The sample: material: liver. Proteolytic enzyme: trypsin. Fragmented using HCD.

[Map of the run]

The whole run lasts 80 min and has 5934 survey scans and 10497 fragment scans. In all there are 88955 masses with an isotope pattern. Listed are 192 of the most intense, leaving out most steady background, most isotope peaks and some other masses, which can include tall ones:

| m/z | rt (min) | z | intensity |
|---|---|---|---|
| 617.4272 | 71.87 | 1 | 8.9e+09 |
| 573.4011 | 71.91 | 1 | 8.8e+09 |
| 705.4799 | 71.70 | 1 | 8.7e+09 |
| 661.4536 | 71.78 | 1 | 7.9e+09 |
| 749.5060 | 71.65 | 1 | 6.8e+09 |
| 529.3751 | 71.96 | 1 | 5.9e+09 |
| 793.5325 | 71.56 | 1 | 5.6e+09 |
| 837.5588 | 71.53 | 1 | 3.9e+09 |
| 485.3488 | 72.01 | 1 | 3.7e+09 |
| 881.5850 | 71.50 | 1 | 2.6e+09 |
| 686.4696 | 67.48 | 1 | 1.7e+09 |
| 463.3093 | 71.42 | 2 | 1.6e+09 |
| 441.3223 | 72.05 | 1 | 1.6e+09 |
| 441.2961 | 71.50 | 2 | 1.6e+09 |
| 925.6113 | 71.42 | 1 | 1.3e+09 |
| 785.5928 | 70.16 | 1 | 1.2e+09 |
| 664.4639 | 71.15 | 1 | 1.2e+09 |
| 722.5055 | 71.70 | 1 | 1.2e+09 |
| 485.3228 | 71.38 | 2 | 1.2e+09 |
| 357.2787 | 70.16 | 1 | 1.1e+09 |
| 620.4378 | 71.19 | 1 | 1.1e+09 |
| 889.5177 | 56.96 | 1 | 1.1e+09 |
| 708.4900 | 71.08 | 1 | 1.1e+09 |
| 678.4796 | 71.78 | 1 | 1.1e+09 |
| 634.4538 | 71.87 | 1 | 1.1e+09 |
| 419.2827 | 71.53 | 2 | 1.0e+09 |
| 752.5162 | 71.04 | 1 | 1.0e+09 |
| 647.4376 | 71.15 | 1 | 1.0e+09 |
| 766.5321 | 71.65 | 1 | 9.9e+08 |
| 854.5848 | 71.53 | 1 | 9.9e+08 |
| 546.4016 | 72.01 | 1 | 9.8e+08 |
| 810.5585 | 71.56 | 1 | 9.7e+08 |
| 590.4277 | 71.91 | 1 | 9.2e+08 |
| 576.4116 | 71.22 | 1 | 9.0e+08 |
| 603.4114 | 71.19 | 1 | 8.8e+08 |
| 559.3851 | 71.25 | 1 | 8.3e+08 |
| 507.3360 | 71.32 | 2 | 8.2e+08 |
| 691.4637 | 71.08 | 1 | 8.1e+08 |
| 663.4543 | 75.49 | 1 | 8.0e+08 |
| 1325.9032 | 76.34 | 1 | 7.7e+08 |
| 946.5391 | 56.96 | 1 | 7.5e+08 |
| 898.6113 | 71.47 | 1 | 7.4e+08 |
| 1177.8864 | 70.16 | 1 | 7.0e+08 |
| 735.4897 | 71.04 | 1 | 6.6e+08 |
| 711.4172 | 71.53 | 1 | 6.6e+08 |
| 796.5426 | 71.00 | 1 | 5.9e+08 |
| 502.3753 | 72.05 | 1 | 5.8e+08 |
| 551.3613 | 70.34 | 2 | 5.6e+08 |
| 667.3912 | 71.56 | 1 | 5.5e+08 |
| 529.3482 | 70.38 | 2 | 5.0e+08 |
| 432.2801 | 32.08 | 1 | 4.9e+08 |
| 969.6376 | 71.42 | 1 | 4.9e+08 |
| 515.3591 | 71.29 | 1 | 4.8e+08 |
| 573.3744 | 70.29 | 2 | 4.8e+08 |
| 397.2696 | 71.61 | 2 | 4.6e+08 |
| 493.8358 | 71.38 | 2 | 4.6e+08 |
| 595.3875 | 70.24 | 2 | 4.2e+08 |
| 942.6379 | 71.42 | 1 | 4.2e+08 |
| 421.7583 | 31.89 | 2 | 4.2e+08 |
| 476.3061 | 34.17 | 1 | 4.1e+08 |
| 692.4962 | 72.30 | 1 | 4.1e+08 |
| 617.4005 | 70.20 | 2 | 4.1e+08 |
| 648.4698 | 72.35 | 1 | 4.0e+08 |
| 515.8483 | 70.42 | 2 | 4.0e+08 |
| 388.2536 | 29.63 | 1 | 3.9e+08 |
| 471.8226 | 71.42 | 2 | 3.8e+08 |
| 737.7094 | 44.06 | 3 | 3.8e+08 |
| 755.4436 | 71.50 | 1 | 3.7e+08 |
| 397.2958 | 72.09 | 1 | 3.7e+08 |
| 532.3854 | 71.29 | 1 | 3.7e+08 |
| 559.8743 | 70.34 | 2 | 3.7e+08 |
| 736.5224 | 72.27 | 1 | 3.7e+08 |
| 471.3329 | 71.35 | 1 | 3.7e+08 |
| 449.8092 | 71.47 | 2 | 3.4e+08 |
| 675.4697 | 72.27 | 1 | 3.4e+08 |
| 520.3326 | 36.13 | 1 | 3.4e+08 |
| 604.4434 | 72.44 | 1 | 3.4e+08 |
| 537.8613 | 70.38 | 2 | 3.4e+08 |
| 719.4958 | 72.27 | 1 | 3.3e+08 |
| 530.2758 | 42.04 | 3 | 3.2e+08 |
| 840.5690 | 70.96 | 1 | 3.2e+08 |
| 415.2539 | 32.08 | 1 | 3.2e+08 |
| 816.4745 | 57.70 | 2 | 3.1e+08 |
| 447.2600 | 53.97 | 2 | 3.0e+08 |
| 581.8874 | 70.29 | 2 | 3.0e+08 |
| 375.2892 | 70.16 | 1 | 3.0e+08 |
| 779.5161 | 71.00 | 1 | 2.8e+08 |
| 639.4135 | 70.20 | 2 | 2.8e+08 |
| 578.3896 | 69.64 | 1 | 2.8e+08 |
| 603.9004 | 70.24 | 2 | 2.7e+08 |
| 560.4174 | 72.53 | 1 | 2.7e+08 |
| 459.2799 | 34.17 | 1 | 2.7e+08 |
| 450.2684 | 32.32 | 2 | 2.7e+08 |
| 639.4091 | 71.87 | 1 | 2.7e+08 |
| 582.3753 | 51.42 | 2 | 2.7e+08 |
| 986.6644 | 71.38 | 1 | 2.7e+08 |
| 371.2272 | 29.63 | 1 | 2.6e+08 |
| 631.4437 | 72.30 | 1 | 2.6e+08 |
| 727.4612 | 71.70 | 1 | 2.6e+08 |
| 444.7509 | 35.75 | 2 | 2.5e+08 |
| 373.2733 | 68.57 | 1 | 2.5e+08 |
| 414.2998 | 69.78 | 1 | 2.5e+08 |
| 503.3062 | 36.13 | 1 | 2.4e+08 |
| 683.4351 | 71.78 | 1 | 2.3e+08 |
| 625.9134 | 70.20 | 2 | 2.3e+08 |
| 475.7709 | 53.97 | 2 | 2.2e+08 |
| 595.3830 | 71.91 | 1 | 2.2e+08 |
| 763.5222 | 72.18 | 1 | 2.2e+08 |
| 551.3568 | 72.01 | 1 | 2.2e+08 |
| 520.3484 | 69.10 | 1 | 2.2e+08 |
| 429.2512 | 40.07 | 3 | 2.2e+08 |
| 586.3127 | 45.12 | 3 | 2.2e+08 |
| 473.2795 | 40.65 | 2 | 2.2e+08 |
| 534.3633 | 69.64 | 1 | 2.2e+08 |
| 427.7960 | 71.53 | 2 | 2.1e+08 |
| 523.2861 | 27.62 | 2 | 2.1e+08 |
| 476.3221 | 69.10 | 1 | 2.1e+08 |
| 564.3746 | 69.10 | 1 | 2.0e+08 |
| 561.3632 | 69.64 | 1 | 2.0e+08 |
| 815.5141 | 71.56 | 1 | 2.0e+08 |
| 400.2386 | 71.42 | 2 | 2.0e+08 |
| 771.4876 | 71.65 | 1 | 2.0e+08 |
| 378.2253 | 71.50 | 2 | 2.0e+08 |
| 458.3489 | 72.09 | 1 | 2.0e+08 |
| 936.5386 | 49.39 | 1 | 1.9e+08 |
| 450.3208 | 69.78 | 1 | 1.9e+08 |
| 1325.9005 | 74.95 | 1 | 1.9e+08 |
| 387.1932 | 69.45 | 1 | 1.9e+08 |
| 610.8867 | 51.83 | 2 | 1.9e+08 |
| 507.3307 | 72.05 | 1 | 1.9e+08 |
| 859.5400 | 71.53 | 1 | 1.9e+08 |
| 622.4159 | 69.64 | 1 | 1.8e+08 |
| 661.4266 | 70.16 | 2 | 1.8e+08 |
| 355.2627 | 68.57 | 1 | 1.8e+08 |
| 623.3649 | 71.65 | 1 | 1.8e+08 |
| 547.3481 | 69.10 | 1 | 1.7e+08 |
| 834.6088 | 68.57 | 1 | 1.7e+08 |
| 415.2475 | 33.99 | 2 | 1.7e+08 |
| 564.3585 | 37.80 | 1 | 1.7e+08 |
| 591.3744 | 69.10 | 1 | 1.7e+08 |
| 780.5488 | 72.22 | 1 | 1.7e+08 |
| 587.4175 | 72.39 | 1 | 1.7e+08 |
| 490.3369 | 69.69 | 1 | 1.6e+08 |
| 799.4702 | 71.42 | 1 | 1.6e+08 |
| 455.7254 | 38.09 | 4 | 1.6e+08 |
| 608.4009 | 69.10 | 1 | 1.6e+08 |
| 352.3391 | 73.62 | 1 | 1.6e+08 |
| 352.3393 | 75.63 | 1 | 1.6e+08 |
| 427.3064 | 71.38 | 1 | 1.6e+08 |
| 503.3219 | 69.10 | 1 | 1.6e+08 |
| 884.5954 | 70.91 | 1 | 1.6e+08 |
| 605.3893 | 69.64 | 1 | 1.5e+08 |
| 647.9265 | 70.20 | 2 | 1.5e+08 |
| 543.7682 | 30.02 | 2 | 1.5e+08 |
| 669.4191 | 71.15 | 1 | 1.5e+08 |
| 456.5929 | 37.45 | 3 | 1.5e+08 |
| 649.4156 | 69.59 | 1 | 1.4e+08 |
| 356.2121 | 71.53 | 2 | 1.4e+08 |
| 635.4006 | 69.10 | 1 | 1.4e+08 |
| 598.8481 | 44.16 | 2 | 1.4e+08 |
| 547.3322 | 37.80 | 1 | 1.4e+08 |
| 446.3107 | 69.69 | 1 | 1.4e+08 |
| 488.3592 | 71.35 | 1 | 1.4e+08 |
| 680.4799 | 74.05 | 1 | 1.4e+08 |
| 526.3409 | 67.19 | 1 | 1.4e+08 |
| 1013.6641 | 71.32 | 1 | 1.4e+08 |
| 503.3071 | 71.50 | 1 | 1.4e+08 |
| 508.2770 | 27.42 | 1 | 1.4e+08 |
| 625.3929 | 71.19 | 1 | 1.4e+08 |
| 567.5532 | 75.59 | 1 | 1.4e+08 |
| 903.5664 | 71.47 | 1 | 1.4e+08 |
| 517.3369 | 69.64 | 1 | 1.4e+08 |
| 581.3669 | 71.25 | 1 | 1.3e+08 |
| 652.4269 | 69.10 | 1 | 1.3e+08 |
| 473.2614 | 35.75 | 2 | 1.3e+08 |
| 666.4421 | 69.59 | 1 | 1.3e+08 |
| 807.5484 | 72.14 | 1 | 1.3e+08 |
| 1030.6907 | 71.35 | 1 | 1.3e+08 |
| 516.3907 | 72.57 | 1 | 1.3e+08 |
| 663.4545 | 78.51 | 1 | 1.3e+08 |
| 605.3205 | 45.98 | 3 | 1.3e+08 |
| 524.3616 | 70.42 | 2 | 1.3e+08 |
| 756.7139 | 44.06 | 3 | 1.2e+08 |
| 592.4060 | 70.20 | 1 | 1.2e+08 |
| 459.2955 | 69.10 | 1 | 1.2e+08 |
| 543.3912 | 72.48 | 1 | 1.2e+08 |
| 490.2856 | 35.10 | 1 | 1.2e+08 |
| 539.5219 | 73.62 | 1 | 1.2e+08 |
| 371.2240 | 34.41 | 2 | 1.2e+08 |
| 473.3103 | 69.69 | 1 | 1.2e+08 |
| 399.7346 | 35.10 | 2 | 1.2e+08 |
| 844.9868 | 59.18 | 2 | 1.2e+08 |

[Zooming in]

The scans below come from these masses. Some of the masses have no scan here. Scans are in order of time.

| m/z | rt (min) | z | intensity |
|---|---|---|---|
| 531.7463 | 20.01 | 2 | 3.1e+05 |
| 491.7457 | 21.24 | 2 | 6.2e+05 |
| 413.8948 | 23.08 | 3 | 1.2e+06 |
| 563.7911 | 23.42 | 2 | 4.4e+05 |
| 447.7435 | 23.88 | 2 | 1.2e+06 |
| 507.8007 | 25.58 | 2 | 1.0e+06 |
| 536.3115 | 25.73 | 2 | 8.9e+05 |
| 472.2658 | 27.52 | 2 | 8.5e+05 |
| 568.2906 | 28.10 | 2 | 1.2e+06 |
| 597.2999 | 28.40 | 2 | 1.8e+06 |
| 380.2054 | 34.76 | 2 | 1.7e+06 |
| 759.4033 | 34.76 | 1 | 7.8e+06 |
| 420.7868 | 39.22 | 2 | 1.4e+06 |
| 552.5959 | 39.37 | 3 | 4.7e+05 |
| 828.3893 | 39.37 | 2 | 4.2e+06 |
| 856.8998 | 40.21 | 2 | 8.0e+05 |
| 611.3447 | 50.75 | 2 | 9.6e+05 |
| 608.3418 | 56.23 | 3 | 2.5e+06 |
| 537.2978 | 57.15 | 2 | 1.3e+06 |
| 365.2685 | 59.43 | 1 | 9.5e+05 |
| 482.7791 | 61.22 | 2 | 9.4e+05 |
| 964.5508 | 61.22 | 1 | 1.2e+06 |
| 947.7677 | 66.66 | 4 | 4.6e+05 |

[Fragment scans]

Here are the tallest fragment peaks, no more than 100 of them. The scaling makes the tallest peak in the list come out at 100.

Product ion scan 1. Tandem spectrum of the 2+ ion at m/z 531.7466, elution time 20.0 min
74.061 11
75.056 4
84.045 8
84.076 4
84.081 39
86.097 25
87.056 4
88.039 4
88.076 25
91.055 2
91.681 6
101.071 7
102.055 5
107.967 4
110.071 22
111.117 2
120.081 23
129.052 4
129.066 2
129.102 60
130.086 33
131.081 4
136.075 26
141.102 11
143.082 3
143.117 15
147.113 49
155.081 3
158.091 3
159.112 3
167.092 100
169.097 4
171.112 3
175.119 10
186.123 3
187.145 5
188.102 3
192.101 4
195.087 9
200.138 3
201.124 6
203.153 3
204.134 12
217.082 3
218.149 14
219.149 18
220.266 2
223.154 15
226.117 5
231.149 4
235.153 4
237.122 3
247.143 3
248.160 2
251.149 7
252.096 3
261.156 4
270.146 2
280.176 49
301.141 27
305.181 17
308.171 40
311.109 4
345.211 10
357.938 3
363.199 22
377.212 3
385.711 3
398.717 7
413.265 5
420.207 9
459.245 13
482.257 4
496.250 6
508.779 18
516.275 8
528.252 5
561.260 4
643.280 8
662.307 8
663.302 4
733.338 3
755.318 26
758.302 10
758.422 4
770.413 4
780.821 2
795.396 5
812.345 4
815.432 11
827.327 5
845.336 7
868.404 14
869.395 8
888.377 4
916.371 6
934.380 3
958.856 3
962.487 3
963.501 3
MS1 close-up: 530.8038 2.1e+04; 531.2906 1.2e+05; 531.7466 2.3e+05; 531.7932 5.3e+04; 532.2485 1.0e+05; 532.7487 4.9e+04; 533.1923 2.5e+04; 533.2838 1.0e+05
Suggested sequence: (cam)-HIGYDDSAK
Confidence in the match: 50%
Alternative assignments: H(cam)IGYDDSAK (prob. 25%)
Annotation under the best match:
84.081 → Imm-K-NH3
86.097 → Imm-L/I
88.039 → Imm-D
110.071 → Imm-H
129.102 → y1-H2O
130.086 → y1-NH3
136.075 → Imm-Y
143.117 → internal-IG-CO
147.113 → y1
167.092 → a1
171.112 → internal-IG
195.087 → b1
200.138 → y2-H2O
201.124 → y2-NH3
218.149 → y2
280.176 → a2
305.181 → y3
308.171 → b2
420.207 → y4
528.252 → b4
643.280 → b5
755.318 → y7
758.302 → b6
827.327 → b7-H2O
845.336 → b7
868.404 → y8
888.377 → a8
916.371 → b8

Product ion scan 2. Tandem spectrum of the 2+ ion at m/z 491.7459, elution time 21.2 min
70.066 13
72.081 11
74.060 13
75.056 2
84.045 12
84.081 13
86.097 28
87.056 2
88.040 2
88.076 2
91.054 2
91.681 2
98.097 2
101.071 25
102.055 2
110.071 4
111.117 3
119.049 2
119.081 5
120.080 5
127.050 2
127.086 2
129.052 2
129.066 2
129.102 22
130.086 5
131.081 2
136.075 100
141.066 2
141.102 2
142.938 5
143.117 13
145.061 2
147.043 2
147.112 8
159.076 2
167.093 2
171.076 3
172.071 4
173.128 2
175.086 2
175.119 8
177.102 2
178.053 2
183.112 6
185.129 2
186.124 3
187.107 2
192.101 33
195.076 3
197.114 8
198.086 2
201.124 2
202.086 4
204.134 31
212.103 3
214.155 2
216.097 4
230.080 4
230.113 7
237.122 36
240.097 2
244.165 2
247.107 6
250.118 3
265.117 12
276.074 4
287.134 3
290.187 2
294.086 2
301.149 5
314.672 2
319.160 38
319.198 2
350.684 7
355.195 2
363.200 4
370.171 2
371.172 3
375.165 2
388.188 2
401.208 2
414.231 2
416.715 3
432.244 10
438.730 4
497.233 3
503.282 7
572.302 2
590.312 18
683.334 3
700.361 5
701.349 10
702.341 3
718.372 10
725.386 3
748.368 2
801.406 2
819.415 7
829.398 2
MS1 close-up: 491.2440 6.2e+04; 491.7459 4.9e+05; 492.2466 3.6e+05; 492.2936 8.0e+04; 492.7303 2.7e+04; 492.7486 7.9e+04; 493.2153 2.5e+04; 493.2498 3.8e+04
Suggested sequence: YTQSALN(deam)GK
Confidence in the match: 99%
Annotation:
74.060 → Imm-T
84.045 → Imm-Q-NH3
84.081 → Imm-K-NH3
86.097 → Imm-L/I
101.071 → Imm-Q
129.102 → y1-H2O
130.086 → y1-NH3
131.081 → internal-SA-CO
136.075 → Imm-Y
141.066 → internal-SA-H2O
147.112 → y1
159.076 → internal-SA
185.129 → internal-AL
186.124 → y2-H2O
187.107 → y2-NH3
198.086 → internal-QS-H2O
204.134 → y2
212.103 → internal-TQ-H2O
216.097 → internal-QS
230.113 → internal-TQ
237.122 → a2
247.107 → b2-H2O
265.117 → b2
287.134 → internal-QSA
301.149 → y3-H2O
319.160 → y3
350.684 → y7-H2O^2
375.165 → b3-H2O
401.208 → y8-H2O^2
414.231 → y4-H2O
432.244 → y4
503.282 → y5
572.302 → y6-H2O
590.312 → y6
700.361 → y7-H2O
701.349 → y7-NH3
718.372 → y7
801.406 → y8-H2O
819.415 → y8

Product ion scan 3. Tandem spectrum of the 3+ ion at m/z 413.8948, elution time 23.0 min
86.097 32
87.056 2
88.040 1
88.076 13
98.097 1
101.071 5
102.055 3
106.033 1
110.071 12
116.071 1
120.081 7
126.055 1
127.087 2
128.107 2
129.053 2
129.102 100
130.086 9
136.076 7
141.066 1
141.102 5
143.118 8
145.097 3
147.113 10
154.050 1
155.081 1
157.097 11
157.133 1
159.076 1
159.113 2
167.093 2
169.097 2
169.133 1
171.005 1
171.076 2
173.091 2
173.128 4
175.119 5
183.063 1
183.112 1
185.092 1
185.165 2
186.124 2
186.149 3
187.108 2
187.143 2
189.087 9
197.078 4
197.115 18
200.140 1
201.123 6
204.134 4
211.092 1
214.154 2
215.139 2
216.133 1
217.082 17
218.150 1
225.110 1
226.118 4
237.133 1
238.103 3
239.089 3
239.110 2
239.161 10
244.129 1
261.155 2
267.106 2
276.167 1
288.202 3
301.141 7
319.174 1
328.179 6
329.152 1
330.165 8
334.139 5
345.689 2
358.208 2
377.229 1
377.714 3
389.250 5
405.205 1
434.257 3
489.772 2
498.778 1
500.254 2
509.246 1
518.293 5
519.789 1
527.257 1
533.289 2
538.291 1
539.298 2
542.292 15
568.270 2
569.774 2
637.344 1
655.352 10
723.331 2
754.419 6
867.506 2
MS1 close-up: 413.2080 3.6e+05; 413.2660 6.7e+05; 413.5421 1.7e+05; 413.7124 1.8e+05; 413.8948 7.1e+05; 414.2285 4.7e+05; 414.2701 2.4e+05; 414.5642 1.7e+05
Suggested sequence: GVSEIVHEGK(cam)K
Confidence in the match: 70%
Annotation:
86.097 → Imm-L/I
102.055 → Imm-E
110.071 → Imm-H
129.102 → a2
130.086 → y1-NH3
147.113 → y1
157.097 → b2
159.113 → internal-VS-CO
169.097 → internal-VS-H2O
187.108 → internal-VS
189.087 → internal-SE-CO
216.133 → a3
217.082 → internal-SE
226.118 → b3-H2O
237.133 → internal-VH
244.129 → b3
267.106 → internal-HE
319.174 → y5-H2O^2
328.179 → y5^2
330.165 → internal-SEI
377.714 → y6^2
389.250 → y3
434.257 → y7^2
489.772 → y8-H2O^2
498.778 → y8^2
509.246 → internal-HEGK(cam)
518.293 → y4
533.289 → y9-H2O^2
542.292 → y9^2
637.344 → y5-H2O
655.352 → y5
754.419 → y6
867.506 → y7

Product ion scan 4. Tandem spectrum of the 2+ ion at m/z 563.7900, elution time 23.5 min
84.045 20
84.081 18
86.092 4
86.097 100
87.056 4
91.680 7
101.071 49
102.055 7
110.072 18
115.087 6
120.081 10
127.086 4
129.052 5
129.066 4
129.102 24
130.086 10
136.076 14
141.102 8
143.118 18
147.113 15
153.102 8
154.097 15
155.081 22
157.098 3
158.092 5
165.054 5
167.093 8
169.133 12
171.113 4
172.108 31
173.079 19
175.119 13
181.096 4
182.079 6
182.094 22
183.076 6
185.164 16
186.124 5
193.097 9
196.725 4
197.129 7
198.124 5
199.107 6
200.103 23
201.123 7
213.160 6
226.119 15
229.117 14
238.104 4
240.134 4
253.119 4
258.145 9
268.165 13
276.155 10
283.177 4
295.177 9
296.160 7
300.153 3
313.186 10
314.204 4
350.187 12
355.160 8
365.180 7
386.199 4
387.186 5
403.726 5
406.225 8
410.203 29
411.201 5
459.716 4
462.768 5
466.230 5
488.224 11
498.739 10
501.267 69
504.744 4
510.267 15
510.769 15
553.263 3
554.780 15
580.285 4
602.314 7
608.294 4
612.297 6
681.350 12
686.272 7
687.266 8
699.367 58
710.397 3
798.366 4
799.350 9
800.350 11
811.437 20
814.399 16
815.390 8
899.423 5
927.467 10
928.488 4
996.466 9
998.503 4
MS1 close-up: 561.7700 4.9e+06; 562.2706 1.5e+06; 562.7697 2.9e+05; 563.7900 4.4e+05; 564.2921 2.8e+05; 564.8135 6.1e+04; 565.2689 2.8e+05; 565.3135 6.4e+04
Suggested sequence: QAIDPTPQEK
Confidence in the match: 90%
Alternative assignments: QALDPTPQEK (prob. 10%)
Annotation under the best match:
84.045 → Imm-E-H2O
84.081 → Imm-K-NH3
86.097 → Imm-L/I
101.071 → a1
102.055 → Imm-E
129.102 → y1-H2O
130.086 → y1-NH3
147.113 → y1
171.113 → internal-PT-CO
172.108 → a2
181.096 → internal-PT-H2O
182.094 → b2-H2O
183.076 → b2-NH3
198.124 → internal-PQ-CO
199.107 → internal-PT
200.103 → b2
201.123 → internal-ID-CO
226.119 → internal-PQ
229.117 → internal-ID
258.145 → y2-H2O
276.155 → y2
295.177 → b3-H2O
296.160 → b3-NH3
300.153 → internal-AID
313.186 → b3
350.187 → y6^2
355.160 → internal-PQE
386.199 → y3-H2O
387.186 → y3-NH3
410.203 → b4-H2O
501.267 → y4
553.263 → internal-PTPQE
554.780 → precursor-H2O^2
602.314 → y5
681.350 → y6-H2O
699.367 → y6
814.399 → y7

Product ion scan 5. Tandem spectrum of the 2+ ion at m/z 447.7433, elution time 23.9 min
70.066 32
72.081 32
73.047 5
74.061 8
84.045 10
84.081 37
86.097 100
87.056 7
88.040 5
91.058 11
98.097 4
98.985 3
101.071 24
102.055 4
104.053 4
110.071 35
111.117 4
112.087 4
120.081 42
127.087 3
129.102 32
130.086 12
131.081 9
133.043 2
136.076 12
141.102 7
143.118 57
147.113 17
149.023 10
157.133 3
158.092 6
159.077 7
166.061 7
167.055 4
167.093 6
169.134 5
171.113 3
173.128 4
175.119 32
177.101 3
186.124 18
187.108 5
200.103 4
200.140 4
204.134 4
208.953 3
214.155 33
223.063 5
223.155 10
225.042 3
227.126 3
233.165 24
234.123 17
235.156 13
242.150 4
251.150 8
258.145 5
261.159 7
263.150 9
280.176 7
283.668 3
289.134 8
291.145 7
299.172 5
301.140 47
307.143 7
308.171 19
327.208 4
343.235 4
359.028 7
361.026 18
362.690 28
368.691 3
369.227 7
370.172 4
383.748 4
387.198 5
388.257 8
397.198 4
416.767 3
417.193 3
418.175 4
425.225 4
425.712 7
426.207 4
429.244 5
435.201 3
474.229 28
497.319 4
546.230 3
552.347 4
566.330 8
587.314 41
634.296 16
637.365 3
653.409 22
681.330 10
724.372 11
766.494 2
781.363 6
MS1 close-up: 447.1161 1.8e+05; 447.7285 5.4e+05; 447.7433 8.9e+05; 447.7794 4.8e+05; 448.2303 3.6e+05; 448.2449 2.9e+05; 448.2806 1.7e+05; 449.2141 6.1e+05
Suggested sequence: (cam)-LHISPDR
Confidence in the match: 85%
Annotation:
70.066 → Imm-P
86.097 → Imm-L/I
88.040 → Imm-D
110.071 → Imm-H
112.087 → Imm-R-NH3
143.118 → a1
158.092 → y1-NH3
171.113 → b1
175.119 → y1
280.176 → a2
308.171 → b2
362.690 → y6^2
370.172 → y3-NH3
387.198 → y3
474.229 → y4
587.314 → y5
724.372 → y6

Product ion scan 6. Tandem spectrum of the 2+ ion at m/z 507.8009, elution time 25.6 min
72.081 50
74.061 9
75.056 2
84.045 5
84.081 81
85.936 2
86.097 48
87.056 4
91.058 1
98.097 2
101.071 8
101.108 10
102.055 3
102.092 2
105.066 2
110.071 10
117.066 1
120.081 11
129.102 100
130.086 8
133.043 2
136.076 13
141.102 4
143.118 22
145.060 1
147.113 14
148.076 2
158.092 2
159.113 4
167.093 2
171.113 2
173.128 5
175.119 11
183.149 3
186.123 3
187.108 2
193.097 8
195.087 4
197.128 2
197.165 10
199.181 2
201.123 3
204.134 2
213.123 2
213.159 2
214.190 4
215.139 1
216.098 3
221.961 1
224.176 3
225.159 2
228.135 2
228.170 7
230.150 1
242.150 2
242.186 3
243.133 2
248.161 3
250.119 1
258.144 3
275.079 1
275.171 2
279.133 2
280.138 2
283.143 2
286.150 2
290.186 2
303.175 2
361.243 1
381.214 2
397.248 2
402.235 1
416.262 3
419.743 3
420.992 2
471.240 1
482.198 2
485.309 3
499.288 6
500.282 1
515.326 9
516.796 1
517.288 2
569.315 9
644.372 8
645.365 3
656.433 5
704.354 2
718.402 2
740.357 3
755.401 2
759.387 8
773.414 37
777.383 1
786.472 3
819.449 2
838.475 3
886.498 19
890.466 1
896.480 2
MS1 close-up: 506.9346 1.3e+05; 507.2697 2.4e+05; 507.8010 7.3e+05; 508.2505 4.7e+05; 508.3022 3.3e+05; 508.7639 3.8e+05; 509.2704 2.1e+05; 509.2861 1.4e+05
Suggested sequence: KIEEVIQR
Confidence in the match: 99%
Annotation:
72.081 → Imm-V
84.045 → Imm-E-H2O
84.081 → Imm-K-NH3
86.097 → Imm-L/I
101.071 → Imm-Q
101.108 → a1
102.055 → Imm-E
158.092 → y1-NH3
175.119 → y1
214.190 → a2
224.176 → b2-H2O
225.159 → b2-NH3
242.186 → b2
286.150 → y2-NH3
303.175 → y2
416.262 → y3
499.288 → precursor-NH3^2
515.326 → y4
644.372 → y5
755.401 → y6-H2O
773.414 → y6
886.498 → y7

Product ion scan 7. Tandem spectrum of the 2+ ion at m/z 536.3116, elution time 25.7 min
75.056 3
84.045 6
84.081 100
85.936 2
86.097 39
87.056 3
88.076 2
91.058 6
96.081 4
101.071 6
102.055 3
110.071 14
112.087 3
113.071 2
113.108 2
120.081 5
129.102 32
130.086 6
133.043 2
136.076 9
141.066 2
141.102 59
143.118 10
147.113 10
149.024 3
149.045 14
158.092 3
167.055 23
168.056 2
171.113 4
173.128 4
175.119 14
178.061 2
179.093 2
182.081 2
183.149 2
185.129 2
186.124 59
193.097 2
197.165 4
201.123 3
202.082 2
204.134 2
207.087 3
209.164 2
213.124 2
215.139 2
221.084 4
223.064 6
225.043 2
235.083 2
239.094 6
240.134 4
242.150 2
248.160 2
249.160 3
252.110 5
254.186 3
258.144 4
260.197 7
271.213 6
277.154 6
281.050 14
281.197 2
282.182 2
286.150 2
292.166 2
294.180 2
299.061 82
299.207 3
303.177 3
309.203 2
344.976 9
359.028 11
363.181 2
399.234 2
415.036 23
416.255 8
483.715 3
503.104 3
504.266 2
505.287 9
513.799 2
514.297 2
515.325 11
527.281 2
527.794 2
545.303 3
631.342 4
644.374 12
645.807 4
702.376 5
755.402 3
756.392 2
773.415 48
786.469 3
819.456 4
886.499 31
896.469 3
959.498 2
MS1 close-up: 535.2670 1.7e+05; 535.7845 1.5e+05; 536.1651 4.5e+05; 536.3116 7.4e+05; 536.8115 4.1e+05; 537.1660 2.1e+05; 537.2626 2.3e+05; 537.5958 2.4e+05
Against scan 6, this peptide measures about 57.02 Da heavier. The peaks in common include scan 6's y1, y2, y4, y5, y6 and y7. Moved by the same mass: scan 6's b2 to 299.207.
Suggested sequence: (cam)-KIEEVIQR
Confidence in the match: 75%
Alternative assignments: K(cam)IEEVIQR (prob. 15%)
Annotation under the best match:
84.045 → Imm-E-H2O
84.081 → Imm-K-NH3
86.097 → Imm-L/I
101.071 → Imm-Q
102.055 → Imm-E
112.087 → Imm-R-NH3
158.092 → y1-NH3
175.119 → y1
186.124 → b1
271.213 → a2
281.197 → b2-H2O
282.182 → b2-NH3
286.150 → y2-NH3
299.207 → b2
303.177 → y2
399.234 → y3-NH3
515.325 → y4
527.794 → precursor-NH3^2
644.374 → y5
755.402 → y6-H2O
756.392 → y6-NH3
773.415 → y6
886.499 → y7

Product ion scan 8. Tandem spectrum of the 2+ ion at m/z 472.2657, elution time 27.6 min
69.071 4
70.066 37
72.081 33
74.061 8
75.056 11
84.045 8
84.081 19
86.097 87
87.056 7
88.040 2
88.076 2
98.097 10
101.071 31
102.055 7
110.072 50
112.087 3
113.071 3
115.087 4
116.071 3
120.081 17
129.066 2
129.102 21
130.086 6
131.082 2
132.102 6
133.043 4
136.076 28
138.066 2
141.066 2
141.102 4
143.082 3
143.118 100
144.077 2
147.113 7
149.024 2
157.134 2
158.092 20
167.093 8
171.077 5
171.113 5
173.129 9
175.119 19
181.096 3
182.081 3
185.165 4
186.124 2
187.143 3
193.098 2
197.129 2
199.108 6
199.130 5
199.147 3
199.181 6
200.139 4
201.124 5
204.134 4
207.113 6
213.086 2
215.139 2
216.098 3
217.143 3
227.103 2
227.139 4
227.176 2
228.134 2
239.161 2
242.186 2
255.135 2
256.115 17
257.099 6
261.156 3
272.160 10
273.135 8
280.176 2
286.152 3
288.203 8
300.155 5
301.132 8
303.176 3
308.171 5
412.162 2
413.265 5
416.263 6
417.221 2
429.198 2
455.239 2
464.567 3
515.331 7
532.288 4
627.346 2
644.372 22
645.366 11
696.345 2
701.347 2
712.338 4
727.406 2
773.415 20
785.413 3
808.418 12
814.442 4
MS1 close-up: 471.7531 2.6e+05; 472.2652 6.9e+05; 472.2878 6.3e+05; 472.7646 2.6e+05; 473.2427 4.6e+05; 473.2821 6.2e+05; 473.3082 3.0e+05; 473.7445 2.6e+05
Compared with scan 6, this peptide measures about 71.07 Da lighter. Recurring here: scan 6's y1, y2, y3, y4, y5 and y6. Moved by the same mass: scan 6's b2 to 171.113 (b1 here).
Suggested sequence: (cam)-IEEVIQR
Confidence in the match: 90%
Annotation:
72.081 → Imm-V
84.045 → Imm-E-H2O
86.097 → Imm-L/I
101.071 → Imm-Q
102.055 → Imm-E
112.087 → Imm-R-NH3
143.118 → a1
158.092 → y1-NH3
171.113 → b1
175.119 → y1
272.160 → a2
286.152 → y2-NH3
300.155 → b2
303.176 → y2
416.263 → y3
429.198 → b3
515.331 → y4
627.346 → y5-NH3
644.372 → y5
773.415 → y6

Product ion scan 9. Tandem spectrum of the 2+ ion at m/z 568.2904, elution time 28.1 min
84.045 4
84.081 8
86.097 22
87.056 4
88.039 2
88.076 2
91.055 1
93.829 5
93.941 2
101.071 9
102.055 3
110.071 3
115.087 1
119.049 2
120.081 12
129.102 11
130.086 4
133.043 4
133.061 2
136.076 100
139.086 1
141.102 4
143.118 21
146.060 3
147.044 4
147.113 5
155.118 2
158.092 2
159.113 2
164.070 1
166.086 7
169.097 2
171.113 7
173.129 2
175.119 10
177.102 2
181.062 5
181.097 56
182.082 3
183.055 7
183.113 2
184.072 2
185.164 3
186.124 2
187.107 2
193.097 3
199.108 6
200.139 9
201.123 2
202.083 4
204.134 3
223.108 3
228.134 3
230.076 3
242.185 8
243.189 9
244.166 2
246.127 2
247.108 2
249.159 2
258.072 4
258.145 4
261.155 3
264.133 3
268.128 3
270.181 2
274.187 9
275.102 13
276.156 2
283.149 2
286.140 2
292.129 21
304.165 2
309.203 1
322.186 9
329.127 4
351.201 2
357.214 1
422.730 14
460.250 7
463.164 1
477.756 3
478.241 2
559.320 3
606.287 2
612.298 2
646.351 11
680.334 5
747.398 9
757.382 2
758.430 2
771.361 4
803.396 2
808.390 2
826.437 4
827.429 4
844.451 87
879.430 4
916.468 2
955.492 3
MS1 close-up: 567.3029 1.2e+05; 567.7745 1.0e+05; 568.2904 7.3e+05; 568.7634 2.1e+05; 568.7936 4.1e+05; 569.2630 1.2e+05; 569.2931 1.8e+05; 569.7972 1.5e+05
Suggested sequence: YQPTSVGEVR
Confidence in the match: 99%
Annotation:
84.045 → Imm-E-H2O
101.071 → Imm-Q
102.055 → Imm-E
136.076 → Imm-Y
158.092 → y1-NH3
159.113 → internal-SV-CO
169.097 → internal-SV-H2O
171.113 → internal-PT-CO
175.119 → y1
181.097 → internal-PT-H2O
187.107 → internal-SV
199.108 → internal-PT
264.133 → a2
268.128 → internal-PTS-H2O
274.187 → y2
275.102 → b2-NH3
286.140 → internal-PTS
292.129 → b2
422.730 → y8^2
460.250 → y4
477.756 → y9-H2O^2
478.241 → y9-NH3^2
559.320 → y5
646.351 → y6
747.398 → y7
826.437 → y8-H2O
827.429 → y8-NH3
844.451 → y8

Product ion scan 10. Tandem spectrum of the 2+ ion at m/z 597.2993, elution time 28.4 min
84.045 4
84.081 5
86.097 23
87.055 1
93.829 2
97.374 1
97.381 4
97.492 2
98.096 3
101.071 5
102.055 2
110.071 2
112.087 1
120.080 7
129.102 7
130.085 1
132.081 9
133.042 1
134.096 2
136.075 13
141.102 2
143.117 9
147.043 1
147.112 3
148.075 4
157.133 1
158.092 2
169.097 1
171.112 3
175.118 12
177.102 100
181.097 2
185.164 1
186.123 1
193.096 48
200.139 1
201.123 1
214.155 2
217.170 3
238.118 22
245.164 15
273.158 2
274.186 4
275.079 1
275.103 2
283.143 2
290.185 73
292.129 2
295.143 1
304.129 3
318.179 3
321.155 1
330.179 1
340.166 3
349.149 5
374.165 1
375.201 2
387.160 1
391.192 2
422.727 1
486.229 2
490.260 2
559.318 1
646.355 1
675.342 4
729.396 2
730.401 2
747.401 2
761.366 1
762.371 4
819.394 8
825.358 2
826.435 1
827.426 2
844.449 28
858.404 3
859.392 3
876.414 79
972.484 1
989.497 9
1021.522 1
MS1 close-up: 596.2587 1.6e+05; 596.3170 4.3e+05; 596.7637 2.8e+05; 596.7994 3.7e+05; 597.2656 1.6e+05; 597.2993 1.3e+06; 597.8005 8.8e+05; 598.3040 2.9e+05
Suggested sequence: no reliable match

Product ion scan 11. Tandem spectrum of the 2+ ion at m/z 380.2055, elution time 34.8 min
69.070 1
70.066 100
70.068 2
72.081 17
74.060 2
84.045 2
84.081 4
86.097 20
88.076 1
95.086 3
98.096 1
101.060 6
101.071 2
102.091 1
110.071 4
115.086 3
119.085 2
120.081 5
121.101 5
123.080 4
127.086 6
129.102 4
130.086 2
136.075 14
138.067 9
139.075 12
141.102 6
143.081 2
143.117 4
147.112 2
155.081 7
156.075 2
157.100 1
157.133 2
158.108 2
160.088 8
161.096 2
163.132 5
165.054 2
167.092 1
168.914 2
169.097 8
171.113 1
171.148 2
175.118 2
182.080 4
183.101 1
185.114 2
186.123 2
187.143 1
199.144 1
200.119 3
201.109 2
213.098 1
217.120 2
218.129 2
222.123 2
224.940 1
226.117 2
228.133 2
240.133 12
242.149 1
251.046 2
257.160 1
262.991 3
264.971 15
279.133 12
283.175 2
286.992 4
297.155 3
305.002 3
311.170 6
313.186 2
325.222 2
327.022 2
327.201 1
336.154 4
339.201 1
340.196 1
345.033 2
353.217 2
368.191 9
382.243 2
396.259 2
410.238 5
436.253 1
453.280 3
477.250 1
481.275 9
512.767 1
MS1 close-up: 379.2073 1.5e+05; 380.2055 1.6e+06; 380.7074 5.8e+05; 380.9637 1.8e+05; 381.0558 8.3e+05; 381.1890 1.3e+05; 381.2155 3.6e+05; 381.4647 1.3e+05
Suggested sequence: APAAIGPY
Confidence in the match: 98%
Annotation:
70.066 → Imm-P
86.097 → Imm-L/I
115.086 → internal-AA-CO
127.086 → internal-GP-CO
136.075 → Imm-Y
141.102 → a2
143.081 → internal-AA
143.117 → internal-IG-CO
155.081 → internal-GP
169.097 → b2
171.113 → internal-IG
182.080 → y1
222.123 → b3-H2O
240.133 → b3
242.149 → internal-AIG
279.133 → y2
283.175 → a4
311.170 → b4
313.186 → internal-AAIG
336.154 → y3
339.201 → internal-AIGP
353.217 → internal-PAAI
410.238 → internal-PAAIG
453.280 → a6
481.275 → b6

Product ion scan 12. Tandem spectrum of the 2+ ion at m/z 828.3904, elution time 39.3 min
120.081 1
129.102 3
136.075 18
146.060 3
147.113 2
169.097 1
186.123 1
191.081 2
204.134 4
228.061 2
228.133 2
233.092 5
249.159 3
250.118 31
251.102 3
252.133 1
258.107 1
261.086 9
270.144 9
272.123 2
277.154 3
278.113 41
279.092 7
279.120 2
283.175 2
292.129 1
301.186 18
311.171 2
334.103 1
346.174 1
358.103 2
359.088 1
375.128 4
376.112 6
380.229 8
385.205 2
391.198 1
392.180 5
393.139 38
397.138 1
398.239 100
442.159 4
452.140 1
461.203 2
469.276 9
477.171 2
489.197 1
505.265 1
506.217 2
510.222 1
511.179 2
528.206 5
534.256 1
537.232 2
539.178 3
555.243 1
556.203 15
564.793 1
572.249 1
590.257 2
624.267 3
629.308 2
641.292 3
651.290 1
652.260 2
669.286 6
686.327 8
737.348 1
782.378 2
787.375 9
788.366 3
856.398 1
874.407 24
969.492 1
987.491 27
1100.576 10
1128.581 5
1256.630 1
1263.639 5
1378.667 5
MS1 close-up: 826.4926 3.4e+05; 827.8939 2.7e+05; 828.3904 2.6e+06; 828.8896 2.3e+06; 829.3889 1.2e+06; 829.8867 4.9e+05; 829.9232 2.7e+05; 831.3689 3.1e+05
Suggested sequence: NYDYILSTGC(cam)APPGK
Confidence in the match: 99%
Annotation:
129.102 → y1-H2O
136.075 → Imm-Y
147.113 → y1
169.097 → internal-AP
186.123 → y2-H2O
204.134 → y2
249.159 → internal-YI-CO
250.118 → a2
252.133 → internal-PPG
261.086 → b2-NH3
277.154 → internal-YI
278.113 → b2
283.175 → y3-H2O
301.186 → y3
375.128 → b3-H2O
376.112 → b3-NH3
380.229 → y4-H2O
392.180 → internal-DYI
393.139 → b3
398.239 → y4
442.159 → internal-YDY
469.276 → y5
505.265 → internal-DYIL
528.206 → a4
539.178 → b4-NH3
555.243 → internal-YDYI
556.203 → b4
629.308 → y6
641.292 → a5
652.260 → b5-NH3
669.286 → b5
686.327 → y7
782.378 → b6
787.375 → y8
856.398 → y9-H2O
874.407 → y9
987.491 → y10
1100.576 → y11
1263.639 → y12
1378.667 → y13

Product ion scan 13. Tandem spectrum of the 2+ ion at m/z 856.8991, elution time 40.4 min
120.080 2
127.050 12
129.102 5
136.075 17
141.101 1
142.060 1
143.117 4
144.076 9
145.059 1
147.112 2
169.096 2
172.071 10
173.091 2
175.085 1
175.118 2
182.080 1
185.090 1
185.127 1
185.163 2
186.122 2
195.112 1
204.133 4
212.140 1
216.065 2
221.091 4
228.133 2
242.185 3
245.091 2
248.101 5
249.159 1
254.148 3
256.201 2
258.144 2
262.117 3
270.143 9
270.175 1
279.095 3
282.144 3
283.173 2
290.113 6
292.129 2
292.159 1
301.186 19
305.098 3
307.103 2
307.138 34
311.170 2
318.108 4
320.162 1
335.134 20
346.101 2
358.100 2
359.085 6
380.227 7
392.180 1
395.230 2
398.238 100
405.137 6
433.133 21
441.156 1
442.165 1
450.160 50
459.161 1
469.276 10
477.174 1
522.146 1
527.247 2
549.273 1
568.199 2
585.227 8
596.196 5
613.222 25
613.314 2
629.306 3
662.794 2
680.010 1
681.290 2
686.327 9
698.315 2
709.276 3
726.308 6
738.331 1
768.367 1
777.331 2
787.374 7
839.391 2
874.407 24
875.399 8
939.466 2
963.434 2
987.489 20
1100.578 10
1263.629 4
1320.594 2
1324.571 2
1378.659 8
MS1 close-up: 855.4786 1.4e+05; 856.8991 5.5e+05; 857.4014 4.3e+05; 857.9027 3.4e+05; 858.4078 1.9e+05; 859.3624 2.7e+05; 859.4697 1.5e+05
Relative to scan 12, this peptide measures about 57.02 Da heavier. Recurring here: that scan's y6, y7, y8, y9, y10, y11, y12 and y13. Moved by the same mass: scan 12's b2 to 335.134, b3 to 450.160, b4 to 613.222, b5 to 726.308, b6 to 839.391.
Suggested sequence: (cam)-NYDYILSTGC(cam)APPGK
Confidence in the match: 80%
Annotation:
129.102 → y1-H2O
136.075 → Imm-Y
141.101 → internal-AP-CO
144.076 → a1
147.112 → y1
169.096 → internal-AP
172.071 → b1
186.122 → y2-H2O
195.112 → internal-PP
204.133 → y2
279.095 → internal-YD
283.173 → y3-H2O
301.186 → y3
307.138 → a2
318.108 → b2-NH3
335.134 → b2
380.227 → y4-H2O
392.180 → internal-DYI
398.238 → y4
433.133 → b3-NH3
450.160 → b3
469.276 → y5
585.227 → a4
596.196 → b4-NH3
613.222 → b4
629.306 → y6
686.327 → y7
698.315 → a5
709.276 → b5-NH3
726.308 → b5
787.374 → y8
839.391 → b6
874.407 → y9
987.489 → y10
1100.578 → y11
1263.629 → y12
1378.659 → y13

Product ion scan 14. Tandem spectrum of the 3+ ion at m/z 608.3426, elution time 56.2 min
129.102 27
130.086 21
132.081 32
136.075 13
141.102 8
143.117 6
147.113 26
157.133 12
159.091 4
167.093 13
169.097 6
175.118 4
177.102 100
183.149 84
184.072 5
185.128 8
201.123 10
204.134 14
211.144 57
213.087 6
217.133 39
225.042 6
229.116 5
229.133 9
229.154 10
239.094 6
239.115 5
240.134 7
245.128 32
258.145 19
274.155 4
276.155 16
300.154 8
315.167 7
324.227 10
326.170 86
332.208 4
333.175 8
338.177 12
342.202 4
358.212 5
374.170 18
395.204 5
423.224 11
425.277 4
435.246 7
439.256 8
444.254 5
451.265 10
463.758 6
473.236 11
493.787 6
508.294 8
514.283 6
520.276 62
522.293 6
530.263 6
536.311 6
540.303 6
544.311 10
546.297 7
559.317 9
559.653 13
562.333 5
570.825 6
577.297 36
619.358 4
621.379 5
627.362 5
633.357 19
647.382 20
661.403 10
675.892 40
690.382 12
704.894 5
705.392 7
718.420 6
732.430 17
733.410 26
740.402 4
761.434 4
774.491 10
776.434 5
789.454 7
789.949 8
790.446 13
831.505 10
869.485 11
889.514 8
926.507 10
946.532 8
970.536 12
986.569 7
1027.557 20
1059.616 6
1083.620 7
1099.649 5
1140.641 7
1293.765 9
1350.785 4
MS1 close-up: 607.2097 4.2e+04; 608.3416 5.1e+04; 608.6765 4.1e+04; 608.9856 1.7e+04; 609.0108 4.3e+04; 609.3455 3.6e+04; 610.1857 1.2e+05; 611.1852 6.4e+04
Suggested sequence: FPLDPLITH(cam)VLPFEK
Confidence in the match: 75%
Annotation:
129.102 → y1-H2O
130.086 → y1-NH3
147.113 → y1
217.133 → a2
245.128 → b2
258.145 → y2-H2O
276.155 → y2
324.227 → internal-PLI
326.170 → internal-PLD
358.212 → b3
374.170 → internal-PFE
395.204 → internal-TH(cam)V
423.224 → y3
425.277 → internal-PLIT
439.256 → internal-LDPL
463.758 → y7^2
473.236 → b4
514.283 → y8^2
520.276 → y4
536.311 → internal-PLDPL
546.297 → b9^2
559.317 → y14^3
559.653 → y14^3 M+1
570.825 → y9^2
619.358 → internal-PLITH(cam)
627.362 → y10^2
633.357 → y5
675.892 → y11^2
718.420 → internal-PLITH(cam)V
732.430 → y6
733.410 → y12^2
789.949 → y13^2
790.446 → y13^2 M+1
926.507 → y7
1027.557 → y8
1140.641 → y9
1350.785 → y11

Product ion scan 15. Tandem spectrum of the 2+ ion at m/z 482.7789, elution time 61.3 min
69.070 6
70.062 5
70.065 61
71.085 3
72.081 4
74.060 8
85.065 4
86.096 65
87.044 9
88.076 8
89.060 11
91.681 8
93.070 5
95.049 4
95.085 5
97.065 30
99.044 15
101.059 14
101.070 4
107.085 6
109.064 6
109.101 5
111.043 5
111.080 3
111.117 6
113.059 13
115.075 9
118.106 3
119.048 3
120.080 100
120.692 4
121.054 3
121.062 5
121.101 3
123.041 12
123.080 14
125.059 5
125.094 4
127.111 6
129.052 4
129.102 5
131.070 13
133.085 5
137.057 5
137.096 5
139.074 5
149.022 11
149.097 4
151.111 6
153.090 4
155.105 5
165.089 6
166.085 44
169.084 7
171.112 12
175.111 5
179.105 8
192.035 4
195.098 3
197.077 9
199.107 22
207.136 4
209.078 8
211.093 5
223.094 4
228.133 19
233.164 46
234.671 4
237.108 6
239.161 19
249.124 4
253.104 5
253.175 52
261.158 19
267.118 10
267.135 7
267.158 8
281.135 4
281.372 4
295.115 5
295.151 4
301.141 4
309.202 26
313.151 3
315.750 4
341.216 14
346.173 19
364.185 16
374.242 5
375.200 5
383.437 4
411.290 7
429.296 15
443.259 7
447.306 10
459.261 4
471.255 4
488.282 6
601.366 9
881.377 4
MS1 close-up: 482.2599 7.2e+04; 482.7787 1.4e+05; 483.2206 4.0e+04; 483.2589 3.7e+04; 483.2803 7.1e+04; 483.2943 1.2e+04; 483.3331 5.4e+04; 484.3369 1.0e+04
Suggested sequence: FILNLPTF
Confidence in the match: 98%
Annotation:
70.065 → Imm-P
74.060 → Imm-T
86.096 → Imm-L/I
120.080 → Imm-F
166.085 → y1
233.164 → a2
249.124 → y2-H2O
261.158 → b2
267.135 → y2
341.216 → internal-ILN
346.173 → y3-H2O
364.185 → y3
374.242 → b3
459.261 → y4-H2O
471.255 → b4-NH3
488.282 → b4
601.366 → b5

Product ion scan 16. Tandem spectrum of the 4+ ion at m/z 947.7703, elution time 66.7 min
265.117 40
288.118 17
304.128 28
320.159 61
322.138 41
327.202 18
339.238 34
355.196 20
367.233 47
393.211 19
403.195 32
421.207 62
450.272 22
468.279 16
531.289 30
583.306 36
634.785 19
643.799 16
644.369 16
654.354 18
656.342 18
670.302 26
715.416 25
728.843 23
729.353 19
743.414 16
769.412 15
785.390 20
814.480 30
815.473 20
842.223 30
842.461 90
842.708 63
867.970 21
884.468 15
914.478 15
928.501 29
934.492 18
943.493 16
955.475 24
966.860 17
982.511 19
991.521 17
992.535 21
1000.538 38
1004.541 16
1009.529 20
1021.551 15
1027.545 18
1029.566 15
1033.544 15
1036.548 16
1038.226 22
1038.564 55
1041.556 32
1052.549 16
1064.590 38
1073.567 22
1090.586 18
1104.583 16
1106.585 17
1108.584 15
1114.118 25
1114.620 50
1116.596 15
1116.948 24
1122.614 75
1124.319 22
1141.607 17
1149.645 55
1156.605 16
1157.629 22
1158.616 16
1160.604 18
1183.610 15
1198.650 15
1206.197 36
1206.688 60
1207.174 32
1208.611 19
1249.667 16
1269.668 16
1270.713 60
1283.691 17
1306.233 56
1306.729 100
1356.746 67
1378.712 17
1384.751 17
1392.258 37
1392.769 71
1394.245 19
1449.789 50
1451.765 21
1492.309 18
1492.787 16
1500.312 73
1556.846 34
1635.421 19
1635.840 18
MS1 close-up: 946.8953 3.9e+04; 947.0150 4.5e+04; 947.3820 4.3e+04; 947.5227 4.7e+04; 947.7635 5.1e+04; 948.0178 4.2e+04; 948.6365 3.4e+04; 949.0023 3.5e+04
Suggested sequence: VGYTPGVLTDATAELAVSLLLTTC(cam)RRLPEAIEEVK at M+2
Confidence in the match: 90%
Annotation:
288.118 → internal-TDA
304.128 → internal-GYT-H2O
320.159 → b3
322.138 → internal-GYT
355.196 → internal-TPGV
367.233 → internal-PGVL
393.211 → a4
403.195 → b4-H2O
421.207 → b4
468.279 → internal-PGVLT
583.306 → internal-PGVLTD
656.342 → b7-H2O
769.412 → b8-H2O
842.461 → y14-H2O^2
914.478 → y8
928.501 → y25^3
966.860 → y26^3
1000.538 → y27^3
1033.544 → b29^3
1038.226 → y28^3
1038.564 → y28^3 M+1
1064.590 → y18^2
1114.118 → y19^2
1114.620 → y19^2 M+1
1122.614 → y31^3
1149.645 → y20^2
1206.197 → y21^2
1270.713 → y22^2
1306.233 → y23^2
1306.729 → y23^2 M+1
1356.746 → y24^2
1392.258 → y25^2
1392.769 → y25^2 M+1
1449.789 → y26^2
1500.312 → y27^2
1556.846 → y28^2

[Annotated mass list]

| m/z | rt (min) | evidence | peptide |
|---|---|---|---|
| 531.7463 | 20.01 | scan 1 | (cam)-HIGYDDSAK (only a guess) |
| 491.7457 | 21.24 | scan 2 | YTQSALN(deam)GK |
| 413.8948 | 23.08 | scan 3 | GVSEIVHEGK(cam)K (uncertain) |
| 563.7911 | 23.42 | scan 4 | QAIDPTPQEK |
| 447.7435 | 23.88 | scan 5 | (cam)-LHISPDR |
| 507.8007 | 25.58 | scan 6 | KIEEVIQR |
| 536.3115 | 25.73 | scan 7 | (cam)-KIEEVIQR (site uncertain) |
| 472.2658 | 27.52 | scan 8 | (cam)-IEEVIQR |
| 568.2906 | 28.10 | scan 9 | YQPTSVGEVR |
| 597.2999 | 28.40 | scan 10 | unknown |
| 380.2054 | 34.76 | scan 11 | APAAIGPY |
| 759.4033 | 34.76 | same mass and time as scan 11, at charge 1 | APAAIGPY |
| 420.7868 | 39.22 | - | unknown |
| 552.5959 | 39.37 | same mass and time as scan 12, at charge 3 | NYDYILSTGC(cam)APPGK |
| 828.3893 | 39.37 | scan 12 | NYDYILSTGC(cam)APPGK |
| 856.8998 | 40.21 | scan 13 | (cam)-NYDYILSTGC(cam)APPGK (uncertain) |
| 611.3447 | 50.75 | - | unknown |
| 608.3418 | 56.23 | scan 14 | FPLDPLITH(cam)VLPFEK (uncertain) |
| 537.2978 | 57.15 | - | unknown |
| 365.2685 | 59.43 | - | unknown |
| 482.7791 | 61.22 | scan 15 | FILNLPTF |
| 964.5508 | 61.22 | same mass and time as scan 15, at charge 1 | FILNLPTF |
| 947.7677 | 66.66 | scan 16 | VGYTPGVLTDATAELAVSLLLTTC(cam)RRLPEAIEEVK at M+2 |